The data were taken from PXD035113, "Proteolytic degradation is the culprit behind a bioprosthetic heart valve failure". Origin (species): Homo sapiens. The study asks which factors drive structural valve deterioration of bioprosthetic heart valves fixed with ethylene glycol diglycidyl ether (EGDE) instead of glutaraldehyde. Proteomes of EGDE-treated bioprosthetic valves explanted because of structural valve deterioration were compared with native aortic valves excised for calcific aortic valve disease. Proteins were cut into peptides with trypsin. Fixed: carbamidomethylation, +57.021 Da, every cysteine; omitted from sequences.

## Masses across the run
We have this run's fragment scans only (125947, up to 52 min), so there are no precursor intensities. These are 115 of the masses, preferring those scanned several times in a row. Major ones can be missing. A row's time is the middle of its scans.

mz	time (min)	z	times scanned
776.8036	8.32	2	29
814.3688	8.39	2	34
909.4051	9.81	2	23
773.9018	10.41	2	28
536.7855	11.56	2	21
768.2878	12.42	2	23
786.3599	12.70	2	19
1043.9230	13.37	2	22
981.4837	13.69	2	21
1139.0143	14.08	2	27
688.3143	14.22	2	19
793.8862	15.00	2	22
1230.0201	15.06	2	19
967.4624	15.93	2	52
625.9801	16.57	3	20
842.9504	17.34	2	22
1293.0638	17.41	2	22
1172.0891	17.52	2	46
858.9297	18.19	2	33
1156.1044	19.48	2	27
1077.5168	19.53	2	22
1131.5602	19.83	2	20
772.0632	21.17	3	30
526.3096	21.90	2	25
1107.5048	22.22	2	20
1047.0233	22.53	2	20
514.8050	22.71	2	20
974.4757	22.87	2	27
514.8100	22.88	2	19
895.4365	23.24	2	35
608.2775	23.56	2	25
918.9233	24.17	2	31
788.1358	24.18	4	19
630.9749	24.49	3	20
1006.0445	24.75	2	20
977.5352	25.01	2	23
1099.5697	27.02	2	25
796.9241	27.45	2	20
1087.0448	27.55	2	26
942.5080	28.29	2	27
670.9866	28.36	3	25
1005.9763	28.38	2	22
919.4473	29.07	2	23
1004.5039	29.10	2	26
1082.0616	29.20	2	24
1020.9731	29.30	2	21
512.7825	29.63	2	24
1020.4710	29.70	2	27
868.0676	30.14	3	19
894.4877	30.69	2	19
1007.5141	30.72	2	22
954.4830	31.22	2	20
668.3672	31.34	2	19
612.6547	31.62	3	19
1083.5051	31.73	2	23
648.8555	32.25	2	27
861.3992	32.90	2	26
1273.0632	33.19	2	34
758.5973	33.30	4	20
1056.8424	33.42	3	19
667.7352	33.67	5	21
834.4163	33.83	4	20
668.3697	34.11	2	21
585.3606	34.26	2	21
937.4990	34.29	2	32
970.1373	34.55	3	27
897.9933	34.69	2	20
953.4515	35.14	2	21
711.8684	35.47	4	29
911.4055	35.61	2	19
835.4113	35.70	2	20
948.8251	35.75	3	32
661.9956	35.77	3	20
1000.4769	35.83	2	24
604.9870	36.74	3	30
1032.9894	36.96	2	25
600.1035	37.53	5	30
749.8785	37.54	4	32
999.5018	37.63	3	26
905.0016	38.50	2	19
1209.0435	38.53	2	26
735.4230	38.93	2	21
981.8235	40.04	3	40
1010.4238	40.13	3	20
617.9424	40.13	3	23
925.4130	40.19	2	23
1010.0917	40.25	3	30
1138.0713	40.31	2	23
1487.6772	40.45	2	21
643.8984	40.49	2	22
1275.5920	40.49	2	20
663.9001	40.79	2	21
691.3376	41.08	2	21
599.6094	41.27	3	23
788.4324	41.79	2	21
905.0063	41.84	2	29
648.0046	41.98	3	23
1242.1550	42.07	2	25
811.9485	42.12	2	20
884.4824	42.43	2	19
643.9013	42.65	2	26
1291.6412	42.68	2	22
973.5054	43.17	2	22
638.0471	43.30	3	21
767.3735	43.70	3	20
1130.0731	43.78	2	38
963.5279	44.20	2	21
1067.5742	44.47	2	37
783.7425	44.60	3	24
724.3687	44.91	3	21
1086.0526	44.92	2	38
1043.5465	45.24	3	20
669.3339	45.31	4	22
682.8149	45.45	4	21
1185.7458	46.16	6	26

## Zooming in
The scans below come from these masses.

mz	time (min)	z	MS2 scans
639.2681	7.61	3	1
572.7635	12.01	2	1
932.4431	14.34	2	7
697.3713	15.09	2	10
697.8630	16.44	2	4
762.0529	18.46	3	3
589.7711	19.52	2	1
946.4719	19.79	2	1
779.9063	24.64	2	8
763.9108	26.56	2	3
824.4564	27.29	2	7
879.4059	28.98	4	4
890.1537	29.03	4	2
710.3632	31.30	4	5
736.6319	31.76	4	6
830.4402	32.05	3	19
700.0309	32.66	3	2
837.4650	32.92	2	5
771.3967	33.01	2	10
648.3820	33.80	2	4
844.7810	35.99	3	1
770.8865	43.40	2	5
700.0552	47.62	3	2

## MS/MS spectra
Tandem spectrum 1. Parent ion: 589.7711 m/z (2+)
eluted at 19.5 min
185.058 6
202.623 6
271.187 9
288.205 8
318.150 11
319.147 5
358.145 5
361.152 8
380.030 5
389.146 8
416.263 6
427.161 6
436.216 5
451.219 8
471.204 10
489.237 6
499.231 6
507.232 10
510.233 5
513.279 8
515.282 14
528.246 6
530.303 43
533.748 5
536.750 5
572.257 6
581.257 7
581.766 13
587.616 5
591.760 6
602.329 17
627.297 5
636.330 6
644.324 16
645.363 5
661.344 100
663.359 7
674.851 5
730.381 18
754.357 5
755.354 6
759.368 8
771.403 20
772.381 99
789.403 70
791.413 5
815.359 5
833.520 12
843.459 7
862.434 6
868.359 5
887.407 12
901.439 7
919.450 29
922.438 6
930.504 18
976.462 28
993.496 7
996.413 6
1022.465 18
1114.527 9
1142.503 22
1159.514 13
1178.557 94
Labelled peaks: no ion series assigned
Best candidate: unassigned

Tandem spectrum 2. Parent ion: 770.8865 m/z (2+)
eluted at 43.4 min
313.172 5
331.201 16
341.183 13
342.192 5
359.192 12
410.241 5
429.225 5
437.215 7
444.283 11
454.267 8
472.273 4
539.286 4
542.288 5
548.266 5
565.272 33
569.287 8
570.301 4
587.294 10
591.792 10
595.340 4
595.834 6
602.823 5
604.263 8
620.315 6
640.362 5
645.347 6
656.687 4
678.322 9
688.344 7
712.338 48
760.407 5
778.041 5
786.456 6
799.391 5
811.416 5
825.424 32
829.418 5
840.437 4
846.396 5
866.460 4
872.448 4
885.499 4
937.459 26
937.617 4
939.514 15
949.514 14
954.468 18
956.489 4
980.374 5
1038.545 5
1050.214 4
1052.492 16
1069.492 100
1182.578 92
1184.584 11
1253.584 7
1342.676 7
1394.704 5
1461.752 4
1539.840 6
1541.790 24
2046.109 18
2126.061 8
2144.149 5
Labelled peaks:
  437.22 y3
  565.27 y4
  712.34 y5
  825.42 y6
  954.47 y7
  1069.49 y8
  1182.58 y9
  591.79 y9++
  359.19 b4
  472.27 b5
  688.34 b12++
  341.18 b4-H2O
  454.27 b5-H2O
  569.29 b6-H2O
  811.42 b8-H2O
  444.28 a5
Best candidate: ASSIIDELFQDRF [confident]

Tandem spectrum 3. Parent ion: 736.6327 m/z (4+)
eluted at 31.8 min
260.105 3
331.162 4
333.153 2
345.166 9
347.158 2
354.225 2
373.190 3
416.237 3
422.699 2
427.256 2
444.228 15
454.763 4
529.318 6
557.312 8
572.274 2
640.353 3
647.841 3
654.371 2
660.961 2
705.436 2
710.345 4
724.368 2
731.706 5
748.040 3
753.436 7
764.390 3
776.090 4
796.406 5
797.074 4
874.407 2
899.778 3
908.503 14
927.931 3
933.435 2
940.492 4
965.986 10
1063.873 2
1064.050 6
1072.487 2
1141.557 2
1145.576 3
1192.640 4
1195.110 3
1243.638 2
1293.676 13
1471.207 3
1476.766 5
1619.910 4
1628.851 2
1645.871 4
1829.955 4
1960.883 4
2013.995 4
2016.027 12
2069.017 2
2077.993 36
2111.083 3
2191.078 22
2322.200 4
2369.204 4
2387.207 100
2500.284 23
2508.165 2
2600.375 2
Labelled peaks:
  940.49 y8
  1293.68 y11
  965.99 y17++
  2077.99 y18
  2191.08 y19
  1145.58 y20++
  2387.21 y21
  796.41 y21+++
  2500.28 y22
  345.17 b3
  444.23 b4
  557.31 b5
  654.37 b6
  753.44 b7
  2014.00 y18-CH4SO
  2369.20 y21-H2O
  529.32 a5
  260.11 int CV
  373.19 int CVL
  572.27 int PVLM[+15.9949]D
Best candidate: IACVLPVLM[+15.9949]DGIQSHPQKPFYTVGEK [probable]

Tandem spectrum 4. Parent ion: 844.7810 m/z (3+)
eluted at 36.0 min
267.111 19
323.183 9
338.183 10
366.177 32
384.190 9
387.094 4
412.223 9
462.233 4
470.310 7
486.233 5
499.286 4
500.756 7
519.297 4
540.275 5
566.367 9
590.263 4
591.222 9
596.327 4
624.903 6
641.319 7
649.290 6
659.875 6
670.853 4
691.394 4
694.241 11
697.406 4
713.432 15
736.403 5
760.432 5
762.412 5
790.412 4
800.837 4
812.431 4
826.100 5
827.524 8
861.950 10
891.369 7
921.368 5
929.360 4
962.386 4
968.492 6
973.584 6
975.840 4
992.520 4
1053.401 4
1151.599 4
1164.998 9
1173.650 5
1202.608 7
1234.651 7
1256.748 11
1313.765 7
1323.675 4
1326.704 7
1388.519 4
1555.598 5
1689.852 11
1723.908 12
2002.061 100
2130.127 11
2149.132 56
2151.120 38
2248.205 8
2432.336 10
Labelled peaks:
  519.30 y4
  760.43 y7
  1234.65 y13
  2002.06 y21
  2149.13 y22
  2248.21 y23
  384.19 b4
  812.43 b8
  992.52 y21-H2O++
  267.11 b3-H2O
  366.18 b4-H2O
  641.32 b13-NH3++
Best candidate: [+43.0058]-GPSVFPLAPSSKSTSGGTAALGCLVK [possible]

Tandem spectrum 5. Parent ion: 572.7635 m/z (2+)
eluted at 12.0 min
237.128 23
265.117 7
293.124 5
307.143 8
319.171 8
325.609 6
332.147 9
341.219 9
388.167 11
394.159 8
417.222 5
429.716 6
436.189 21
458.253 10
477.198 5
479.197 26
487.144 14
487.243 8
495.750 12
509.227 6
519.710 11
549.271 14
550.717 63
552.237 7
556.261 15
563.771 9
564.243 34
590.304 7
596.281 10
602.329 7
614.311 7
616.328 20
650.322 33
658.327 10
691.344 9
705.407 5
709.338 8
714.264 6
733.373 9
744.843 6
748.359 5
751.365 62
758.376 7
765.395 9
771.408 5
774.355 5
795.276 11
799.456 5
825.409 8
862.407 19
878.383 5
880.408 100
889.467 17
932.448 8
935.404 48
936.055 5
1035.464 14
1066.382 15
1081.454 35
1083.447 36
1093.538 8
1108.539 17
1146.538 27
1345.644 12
Labelled peaks:
  307.14 y2
  436.19 y3
  549.27 y4
  650.32 y5
  751.37 y6
  880.41 y7
  265.12 b2
  394.16 b3
  709.34 b6
  862.41 y7-H2O
  477.20 b4-H2O
  237.13 a2
  564.24 p-NH3++
  332.15 int ETT
Best candidate: TYETTLEKC [confident]

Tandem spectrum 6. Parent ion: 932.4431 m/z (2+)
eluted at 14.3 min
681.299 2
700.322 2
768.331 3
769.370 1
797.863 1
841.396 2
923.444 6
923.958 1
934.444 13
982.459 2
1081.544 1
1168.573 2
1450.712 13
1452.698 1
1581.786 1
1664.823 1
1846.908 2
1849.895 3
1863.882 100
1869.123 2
Labelled peaks:
  923.44 p-H2O++
  1863.88 p
Best candidate: HTSVQTTSSGSGPFTDVR [possible]

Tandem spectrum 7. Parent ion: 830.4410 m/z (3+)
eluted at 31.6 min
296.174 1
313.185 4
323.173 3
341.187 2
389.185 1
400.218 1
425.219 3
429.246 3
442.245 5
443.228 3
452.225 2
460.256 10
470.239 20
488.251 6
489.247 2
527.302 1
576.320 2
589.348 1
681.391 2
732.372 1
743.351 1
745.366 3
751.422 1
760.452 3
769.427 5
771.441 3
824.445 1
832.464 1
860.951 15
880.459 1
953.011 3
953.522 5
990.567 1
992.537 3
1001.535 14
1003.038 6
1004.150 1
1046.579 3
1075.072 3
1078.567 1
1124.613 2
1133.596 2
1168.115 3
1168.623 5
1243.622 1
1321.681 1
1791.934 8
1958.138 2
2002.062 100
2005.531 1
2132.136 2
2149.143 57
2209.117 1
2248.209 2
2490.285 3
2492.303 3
Labelled peaks:
  576.32 y5
  760.45 y7
  1046.58 y11
  1133.60 y12
  1321.68 y14
  860.95 y18++
  1791.93 y19
  953.01 y20++
  2002.06 y21
  1001.54 y21++
  2149.14 y22
  1075.07 y22++
  2248.21 y23
  1124.61 y23++
  1168.12 y24++
  341.19 b4
  488.25 b5
  769.43 b8
  953.52 b10
  1168.62 b12
  992.54 y21-H2O++
  2132.14 y22-NH3
  323.17 b4-H2O
  470.24 b5-H2O
  751.42 b8-H2O
  460.26 a5
  824.45 p-H2O+++
  400.22 int PSSK
Best candidate: GPSVFPLAPSSKSTSGGTAALGCLVK [confident]

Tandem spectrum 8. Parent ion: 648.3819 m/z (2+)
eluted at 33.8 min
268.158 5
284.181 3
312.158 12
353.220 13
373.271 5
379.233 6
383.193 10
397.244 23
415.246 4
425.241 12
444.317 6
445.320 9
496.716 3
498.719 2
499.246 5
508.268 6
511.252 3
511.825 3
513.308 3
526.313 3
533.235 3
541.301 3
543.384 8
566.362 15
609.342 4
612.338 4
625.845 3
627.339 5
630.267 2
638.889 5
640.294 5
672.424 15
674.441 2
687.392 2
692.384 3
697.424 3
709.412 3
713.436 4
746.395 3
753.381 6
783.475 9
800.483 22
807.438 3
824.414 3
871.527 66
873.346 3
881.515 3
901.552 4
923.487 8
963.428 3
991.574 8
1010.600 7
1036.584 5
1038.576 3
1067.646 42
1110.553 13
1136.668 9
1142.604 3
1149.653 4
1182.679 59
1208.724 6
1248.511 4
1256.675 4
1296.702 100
Labelled peaks:
  444.32 y4
  543.38 y5
  672.42 y6
  800.48 y7
  871.53 y8
  1067.65 y10
  1182.68 y11
  312.16 b3
  425.24 b4
  753.38 b7
  923.49 b9
  1036.58 b10
  1149.65 b11
  783.48 y7-NH3
  397.24 a4
  383.19 int DT[-18.0106]LA
Best candidate: LDT[-18.0106]LAQEVALLK [probable]

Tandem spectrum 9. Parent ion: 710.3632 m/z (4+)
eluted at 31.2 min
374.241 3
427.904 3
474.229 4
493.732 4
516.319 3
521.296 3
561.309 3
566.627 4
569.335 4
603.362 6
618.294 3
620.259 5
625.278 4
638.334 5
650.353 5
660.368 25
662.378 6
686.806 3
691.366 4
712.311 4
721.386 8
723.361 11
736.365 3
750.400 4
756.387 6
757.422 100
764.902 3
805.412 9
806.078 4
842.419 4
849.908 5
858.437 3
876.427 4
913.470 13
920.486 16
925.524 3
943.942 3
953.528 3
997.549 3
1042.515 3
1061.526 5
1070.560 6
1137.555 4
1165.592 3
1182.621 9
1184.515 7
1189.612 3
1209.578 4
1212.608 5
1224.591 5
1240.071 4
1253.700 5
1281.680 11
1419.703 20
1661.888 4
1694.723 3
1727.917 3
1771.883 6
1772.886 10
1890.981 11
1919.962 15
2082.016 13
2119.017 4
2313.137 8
Labelled peaks:
  516.32 y4
  660.37 y6
  757.42 y7
  920.49 y8
  842.42 b7
  1182.62 b10
  427.90 b11+++
  721.39 b12++
  764.90 b13++
  1771.88 b16
  2082.02 b18
  876.43 y16-H2O++
  1165.59 b10-NH3
  756.39 b13-NH3++
  805.41 b14-H2O++
  1772.89 b16 isotope
Best candidate: TQPLQHHNLLVCSVSGFYPGSIEVR [probable]

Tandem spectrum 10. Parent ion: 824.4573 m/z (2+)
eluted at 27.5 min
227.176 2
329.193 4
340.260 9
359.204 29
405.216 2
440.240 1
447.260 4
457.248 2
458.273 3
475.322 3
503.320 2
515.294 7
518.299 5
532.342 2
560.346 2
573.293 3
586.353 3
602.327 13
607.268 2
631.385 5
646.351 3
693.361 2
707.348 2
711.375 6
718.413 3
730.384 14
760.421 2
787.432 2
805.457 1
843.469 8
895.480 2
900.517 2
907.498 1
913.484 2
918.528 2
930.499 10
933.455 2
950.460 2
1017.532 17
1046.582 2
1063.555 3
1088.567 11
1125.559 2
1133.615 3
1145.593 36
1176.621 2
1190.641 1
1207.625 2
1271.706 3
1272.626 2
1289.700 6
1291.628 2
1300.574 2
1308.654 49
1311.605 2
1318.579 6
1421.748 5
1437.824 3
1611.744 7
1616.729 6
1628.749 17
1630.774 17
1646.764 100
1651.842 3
Labelled peaks:
  359.20 y3
  458.27 y4
  515.29 y5
  602.33 y6
  447.26 b4
  1046.58 b10
  1133.62 b11
  1190.64 b12
  1289.70 b13
  787.43 y15-NH3++
  1271.71 b13-H2O
Best candidate: GLIYRASTLASGVPSR [probable]

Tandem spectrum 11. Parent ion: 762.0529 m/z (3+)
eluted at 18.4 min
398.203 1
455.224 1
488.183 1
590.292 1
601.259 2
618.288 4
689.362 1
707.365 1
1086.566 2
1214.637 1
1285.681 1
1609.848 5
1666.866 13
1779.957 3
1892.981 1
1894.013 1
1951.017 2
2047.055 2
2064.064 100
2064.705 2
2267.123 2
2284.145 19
Labelled peaks:
  1086.57 y12
  1214.64 y14
  1285.68 y15
  707.37 y17++
  1609.85 y19
  1666.87 y20
  1779.96 y21
  1894.01 y22
  1951.02 y23
  2064.06 y24
  618.29 b6
  2047.06 y24-NH3
  488.18 b5-NH3
  601.26 b6-NH3
  590.29 a6
  2284.15 p
  398.20 int P[+15.9949]GNI
  455.22 int P[+15.9949]GNIG
Best candidate: GYP[+15.9949]GNIGPVGAAGAP[+15.9949]GPHGPVGPAGK [unlikely]

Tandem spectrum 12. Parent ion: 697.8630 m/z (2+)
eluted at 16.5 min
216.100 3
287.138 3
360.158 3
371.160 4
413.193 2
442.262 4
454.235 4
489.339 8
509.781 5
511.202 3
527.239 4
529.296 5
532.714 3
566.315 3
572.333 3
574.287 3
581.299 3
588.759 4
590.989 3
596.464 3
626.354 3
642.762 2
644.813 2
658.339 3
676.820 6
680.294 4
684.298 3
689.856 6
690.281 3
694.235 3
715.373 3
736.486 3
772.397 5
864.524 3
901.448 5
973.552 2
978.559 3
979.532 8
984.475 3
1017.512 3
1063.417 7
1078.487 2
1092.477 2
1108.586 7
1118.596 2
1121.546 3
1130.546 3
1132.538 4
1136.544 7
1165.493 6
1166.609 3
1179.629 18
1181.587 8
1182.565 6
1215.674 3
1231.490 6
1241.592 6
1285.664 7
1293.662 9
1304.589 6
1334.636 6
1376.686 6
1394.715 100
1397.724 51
Labelled peaks:
  489.34 y4
  864.52 y7
  979.53 y8
  1108.59 y9
  1179.63 y10
  1293.66 y11
  216.10 b2
  287.14 b3
  1394.72 p
Best candidate: TNAEN[+0.9840]EFVTIKK [likely]

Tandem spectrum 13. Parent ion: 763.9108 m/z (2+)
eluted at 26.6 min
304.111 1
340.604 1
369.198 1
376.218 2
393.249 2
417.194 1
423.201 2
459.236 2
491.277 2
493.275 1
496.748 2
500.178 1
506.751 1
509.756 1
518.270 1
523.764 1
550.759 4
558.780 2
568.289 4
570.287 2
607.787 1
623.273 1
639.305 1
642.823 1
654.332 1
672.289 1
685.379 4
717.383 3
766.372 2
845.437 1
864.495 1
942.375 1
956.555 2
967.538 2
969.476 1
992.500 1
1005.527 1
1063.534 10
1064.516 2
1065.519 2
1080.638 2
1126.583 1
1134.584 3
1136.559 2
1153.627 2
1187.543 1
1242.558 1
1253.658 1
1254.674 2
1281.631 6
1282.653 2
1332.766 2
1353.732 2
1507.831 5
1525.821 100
Labelled peaks:
  393.25 y3
  845.44 b8
  992.50 b9
  496.75 b9++
  1063.53 b10
  1134.58 b11
  1281.63 b12
  376.22 y3-NH3
  568.29 y11-NH3++
  523.76 b10-NH3++
  558.78 b11-H2O++
Best candidate: AFRQPSSAFAAFVK [possible]

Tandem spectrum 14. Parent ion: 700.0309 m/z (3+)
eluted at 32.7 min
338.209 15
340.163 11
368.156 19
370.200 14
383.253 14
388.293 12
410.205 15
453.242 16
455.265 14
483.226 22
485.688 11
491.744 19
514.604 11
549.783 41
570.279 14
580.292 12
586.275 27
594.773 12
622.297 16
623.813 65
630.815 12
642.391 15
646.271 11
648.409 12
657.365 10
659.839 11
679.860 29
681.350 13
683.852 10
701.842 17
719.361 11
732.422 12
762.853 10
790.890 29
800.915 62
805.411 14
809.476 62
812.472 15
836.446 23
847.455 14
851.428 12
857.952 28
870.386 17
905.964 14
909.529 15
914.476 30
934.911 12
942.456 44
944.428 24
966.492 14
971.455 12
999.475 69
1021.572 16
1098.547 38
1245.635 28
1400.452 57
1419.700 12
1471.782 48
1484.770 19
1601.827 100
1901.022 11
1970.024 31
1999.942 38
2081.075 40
Labelled peaks:
  580.29 y5
  942.46 y8
  999.48 y9
  1098.55 y10
  549.78 y10++
  1245.64 y11
  679.86 y12++
  1471.78 y13
  800.92 y14++
  914.48 y16++
  1970.02 y18
  905.96 y16-NH3++
  368.16 b5-NH3
  836.45 b9-NH3
Best candidate: GAAANLELIFVGPQHAGNYR [confident]

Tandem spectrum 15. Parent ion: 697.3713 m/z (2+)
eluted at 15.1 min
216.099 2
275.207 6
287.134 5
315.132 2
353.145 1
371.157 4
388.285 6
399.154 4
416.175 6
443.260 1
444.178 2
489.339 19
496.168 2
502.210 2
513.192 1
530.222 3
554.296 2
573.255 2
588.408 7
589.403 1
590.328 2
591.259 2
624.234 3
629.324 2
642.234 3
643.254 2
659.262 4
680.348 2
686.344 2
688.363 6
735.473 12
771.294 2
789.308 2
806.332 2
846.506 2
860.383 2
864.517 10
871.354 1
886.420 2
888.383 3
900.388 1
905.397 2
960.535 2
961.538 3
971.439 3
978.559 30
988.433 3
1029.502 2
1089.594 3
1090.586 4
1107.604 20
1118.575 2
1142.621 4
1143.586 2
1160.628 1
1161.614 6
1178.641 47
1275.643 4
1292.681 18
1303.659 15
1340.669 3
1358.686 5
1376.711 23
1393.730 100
Labelled peaks:
  275.21 y2
  388.29 y3
  489.34 y4
  588.41 y5
  735.47 y6
  864.52 y7
  978.56 y8
  1107.60 y9
  1178.64 y10
  1292.68 y11
  216.10 b2
  287.13 b3
  416.18 b4
  530.22 b5
  659.26 b6
  806.33 b7
  905.40 b8
  846.51 y7-H2O
  961.54 y8-NH3
  1089.59 y9-H2O
  1090.59 y9-NH3
  1160.63 y10-H2O
  1161.61 y10-NH3
  1275.64 y11-NH3
  399.15 b4-NH3
  513.19 b5-NH3
  642.23 b6-NH3
  789.31 b7-NH3
  888.38 b8-NH3
  988.43 b9-H2O
  688.36 p-H2O++
  1393.73 p
  315.13 int NAE
Best candidate: TNAENEFVTIKK [confident]

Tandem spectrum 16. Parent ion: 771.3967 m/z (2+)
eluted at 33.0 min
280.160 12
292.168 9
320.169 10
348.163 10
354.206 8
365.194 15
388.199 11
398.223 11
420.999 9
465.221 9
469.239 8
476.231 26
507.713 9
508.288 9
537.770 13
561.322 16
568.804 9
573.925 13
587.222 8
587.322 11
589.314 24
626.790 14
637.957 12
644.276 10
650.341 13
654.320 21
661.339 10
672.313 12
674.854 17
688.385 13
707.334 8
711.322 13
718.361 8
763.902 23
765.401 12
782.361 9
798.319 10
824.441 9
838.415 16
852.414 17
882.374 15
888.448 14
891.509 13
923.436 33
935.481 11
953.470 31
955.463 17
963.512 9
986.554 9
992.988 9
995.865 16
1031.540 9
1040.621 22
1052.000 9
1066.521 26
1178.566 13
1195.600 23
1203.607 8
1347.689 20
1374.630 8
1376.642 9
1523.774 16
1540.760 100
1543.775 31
Labelled peaks:
  654.32 y5
  824.44 y7
  953.47 y8
  365.19 b3
  476.23 b4
  589.31 b5
  718.36 b6
  388.20 b7++
  888.45 b8
  568.80 b10++
  935.48 y8-H2O
  348.16 b3-NH3
Best candidate: LNHQ[-17.0265]LEGLTFQMK [unlikely]; alternatively LN[-17.0265]HQLEGLTFQMK [unlikely]
The peaks do not settle the modification site.

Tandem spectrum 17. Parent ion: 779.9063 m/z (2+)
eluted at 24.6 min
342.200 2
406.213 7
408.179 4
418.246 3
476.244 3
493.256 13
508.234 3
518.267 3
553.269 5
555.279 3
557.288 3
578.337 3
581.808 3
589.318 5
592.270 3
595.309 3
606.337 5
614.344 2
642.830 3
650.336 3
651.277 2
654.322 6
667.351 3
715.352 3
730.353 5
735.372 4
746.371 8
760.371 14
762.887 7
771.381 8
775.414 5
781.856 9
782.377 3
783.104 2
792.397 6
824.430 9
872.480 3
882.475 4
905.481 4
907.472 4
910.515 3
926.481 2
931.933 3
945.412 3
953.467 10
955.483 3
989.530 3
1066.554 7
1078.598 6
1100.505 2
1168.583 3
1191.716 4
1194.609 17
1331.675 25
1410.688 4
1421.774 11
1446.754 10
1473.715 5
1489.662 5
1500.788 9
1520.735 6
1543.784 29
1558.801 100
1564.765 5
Labelled peaks:
  406.21 y3
  654.32 y5
  824.43 y7
  953.47 y8
  1066.55 y9
  1194.61 y10
  1331.68 y11
  493.26 b4
  606.34 b5
  735.37 b6
  792.40 b7
  905.48 b8
  589.32 b5-NH3
  578.34 a5
  771.38 p-NH3++
  1558.80 p
Best candidate: LNHQLEGLTFQMK [confident]

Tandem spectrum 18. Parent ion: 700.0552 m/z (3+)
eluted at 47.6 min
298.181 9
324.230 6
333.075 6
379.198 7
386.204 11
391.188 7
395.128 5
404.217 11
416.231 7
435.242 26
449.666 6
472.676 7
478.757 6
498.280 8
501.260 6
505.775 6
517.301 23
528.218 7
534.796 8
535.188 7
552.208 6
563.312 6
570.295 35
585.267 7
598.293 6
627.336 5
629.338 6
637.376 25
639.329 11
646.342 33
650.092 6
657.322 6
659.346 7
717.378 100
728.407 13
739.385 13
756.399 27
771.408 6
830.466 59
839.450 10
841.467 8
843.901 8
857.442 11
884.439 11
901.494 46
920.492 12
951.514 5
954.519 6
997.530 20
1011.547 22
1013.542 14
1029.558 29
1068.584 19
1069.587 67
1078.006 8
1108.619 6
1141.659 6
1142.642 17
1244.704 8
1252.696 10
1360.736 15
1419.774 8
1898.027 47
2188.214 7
Labelled peaks:
  404.22 y3
  517.30 y4
  646.34 y5
  717.38 y6
  830.47 y7
  901.49 y8
  1029.56 y9
  1142.64 y10
  1898.03 y17
  298.18 b3
  857.44 b8
  1069.59 b10
  386.20 y3-H2O
  1011.55 y9-H2O
  563.31 y10-NH3++
  997.53 y18-NH3++
  637.38 b6-H2O
  324.23 int LPL
  570.30 int PLLMD
Best candidate: SLPLLMDSVIQALAELEQK [confident]

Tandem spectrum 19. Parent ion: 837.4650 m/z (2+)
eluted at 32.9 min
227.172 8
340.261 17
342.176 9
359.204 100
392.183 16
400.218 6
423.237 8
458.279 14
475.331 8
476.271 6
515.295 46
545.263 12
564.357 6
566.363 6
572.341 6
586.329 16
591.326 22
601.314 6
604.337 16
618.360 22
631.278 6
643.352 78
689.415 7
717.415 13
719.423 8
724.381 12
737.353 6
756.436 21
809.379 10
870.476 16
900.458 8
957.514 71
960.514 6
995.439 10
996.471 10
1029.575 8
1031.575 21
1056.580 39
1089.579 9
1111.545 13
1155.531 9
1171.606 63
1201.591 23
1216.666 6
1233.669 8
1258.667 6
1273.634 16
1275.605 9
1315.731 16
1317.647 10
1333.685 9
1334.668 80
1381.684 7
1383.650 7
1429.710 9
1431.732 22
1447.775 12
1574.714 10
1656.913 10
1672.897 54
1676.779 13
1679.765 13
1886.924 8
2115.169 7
Labelled peaks:
  1334.67 y11
  724.38 y12++
  340.26 b3
  1317.65 y11-NH3
Best candidate: LLILTQAERLCMGR [unlikely]

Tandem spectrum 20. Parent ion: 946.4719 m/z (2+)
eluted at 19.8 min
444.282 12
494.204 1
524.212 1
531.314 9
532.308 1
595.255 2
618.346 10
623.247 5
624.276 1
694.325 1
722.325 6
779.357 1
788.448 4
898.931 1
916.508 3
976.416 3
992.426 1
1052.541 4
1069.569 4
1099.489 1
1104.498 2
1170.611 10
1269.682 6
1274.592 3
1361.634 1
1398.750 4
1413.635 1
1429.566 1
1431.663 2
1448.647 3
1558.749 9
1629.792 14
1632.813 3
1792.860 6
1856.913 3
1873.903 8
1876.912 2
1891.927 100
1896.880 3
Labelled peaks:
  444.28 y4
  531.31 y5
  618.35 y6
  788.45 y8
  916.51 y9
  1069.57 y10
  1170.61 y11
  1269.68 y12
  1398.75 y13
  1558.75 y14
  1629.79 y15
  1792.86 y16
  494.20 b4
  623.25 b5
  722.33 b6
  976.42 b8
  1104.50 b9
  1274.59 b11
  1361.63 b12
  1448.65 b13
  1052.54 y10-NH3
  595.26 a5
  694.33 a6
  1891.93 p
Best candidate: VYACEVTH[+15.9949]QGLSSPVTK [probable]

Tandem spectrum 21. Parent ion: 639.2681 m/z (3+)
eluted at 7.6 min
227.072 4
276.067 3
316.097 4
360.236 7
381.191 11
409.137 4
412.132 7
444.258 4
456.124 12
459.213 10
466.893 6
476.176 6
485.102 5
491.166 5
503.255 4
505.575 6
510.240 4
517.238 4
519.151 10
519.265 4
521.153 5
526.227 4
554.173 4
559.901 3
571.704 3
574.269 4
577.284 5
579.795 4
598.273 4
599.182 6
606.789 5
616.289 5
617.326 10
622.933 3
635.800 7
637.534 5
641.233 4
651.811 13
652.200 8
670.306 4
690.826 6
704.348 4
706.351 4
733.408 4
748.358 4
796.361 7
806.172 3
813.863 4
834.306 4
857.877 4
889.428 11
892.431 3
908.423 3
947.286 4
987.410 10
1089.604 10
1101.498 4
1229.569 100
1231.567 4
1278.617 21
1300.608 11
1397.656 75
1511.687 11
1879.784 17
Labelled peaks:
  360.24 y3
  617.33 y5
  704.35 y6
  889.43 y9
  1229.57 y12
  1300.61 y13
  1397.66 y14
  1511.69 y15
  813.86 y16++
  519.15 b4
  690.83 y14-NH3++
  599.18 b5-NH3
  276.07 int CD
  526.23 int PQN[+0.9840]GGA
Best candidate: ECDNPAPQN[+0.9840]GGASCPGRK [likely]; alternatively ECDNPAPQ[+0.9840]NGGASCPGRK [unlikely]
The peaks do not settle the modification site.

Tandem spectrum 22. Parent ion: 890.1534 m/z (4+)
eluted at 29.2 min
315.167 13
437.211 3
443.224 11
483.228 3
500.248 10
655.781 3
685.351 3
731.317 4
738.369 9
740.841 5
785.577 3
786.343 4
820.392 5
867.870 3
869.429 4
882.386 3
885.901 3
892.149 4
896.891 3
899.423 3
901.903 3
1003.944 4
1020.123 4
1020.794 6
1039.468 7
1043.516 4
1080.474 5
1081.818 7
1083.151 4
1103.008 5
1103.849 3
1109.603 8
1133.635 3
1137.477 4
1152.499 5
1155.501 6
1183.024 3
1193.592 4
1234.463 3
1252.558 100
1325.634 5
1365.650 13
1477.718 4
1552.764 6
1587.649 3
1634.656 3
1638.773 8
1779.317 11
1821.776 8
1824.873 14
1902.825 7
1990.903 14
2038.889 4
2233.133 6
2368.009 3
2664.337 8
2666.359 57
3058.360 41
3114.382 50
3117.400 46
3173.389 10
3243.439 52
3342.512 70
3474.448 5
Labelled peaks: no ion series assigned
Best candidate: unknown

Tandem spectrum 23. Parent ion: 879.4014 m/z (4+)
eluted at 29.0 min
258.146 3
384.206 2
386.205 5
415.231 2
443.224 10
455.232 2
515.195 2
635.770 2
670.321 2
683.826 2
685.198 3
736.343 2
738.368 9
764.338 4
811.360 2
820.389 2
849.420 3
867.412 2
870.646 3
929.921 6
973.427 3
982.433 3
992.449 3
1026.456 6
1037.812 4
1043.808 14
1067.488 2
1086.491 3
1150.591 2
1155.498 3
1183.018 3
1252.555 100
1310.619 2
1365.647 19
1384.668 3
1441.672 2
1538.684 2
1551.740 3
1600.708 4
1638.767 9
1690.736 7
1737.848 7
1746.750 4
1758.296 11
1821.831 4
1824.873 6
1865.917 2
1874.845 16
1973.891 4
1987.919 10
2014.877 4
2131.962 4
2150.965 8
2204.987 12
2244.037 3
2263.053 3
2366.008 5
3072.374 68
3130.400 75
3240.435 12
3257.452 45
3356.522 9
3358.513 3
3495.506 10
Labelled peaks:
  455.23 y4
  738.37 y6
  867.41 y7
  1155.50 y10
  1252.56 y11
  1365.65 y12
  1551.74 y14
  1638.77 y15
  1737.85 y16
  1824.87 y17
  1987.92 y18
  2204.99 y20
  1183.02 y21++
  992.45 y26+++
  3072.37 y27
  1043.81 y28+++
  3257.45 y29
  1086.49 y29+++
  3356.52 y30
  258.15 b3
  386.21 b4
  443.22 b5
  1150.59 b11
  1310.62 b12
  764.34 b14++
  1690.74 b15
  982.43 b18++
  2263.05 b21
  3240.44 y29-NH3
  929.92 b17-H2O++
  973.43 b18-H2O++
  2131.96 b20-H2O
  415.23 a5
  515.20 int PGCAE
Best candidate: SAVQGPPERDLCGCYSVSSVLPGCAEPWNHGK [confident]

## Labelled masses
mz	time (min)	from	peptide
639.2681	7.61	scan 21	ECDNPAPQN[+0.9840]GGASCPGRK (site uncertain)
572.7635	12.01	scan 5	TYETTLEKC
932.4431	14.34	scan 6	HTSVQTTSSGSGPFTDVR (uncertain)
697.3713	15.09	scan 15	TNAENEFVTIKK
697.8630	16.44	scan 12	TNAEN[+0.9840]EFVTIKK (uncertain)
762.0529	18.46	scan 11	GYP[+15.9949]GNIGPVGAAGAP[+15.9949]GPHGPVGPAGK (only a guess)
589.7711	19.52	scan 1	unlabelled
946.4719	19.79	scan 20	VYACEVTH[+15.9949]QGLSSPVTK
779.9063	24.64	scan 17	LNHQLEGLTFQMK
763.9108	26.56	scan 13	AFRQPSSAFAAFVK (uncertain)
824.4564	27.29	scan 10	GLIYRASTLASGVPSR
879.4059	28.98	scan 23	SAVQGPPERDLCGCYSVSSVLPGCAEPWNHGK
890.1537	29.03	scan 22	unlabelled
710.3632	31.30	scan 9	TQPLQHHNLLVCSVSGFYPGSIEVR
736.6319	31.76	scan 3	IACVLPVLM[+15.9949]DGIQSHPQKPFYTVGEK
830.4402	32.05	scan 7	GPSVFPLAPSSKSTSGGTAALGCLVK
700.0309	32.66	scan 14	GAAANLELIFVGPQHAGNYR
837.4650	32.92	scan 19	LLILTQAERLCMGR (only a guess)
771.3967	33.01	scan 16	LNHQ[-17.0265]LEGLTFQMK (only a guess)
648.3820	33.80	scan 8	LDT[-18.0106]LAQEVALLK
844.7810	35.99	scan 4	[+43.0058]-GPSVFPLAPSSKSTSGGTAALGCLVK (only a guess)
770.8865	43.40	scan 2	ASSIIDELFQDRF
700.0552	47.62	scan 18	SLPLLMDSVIQALAELEQK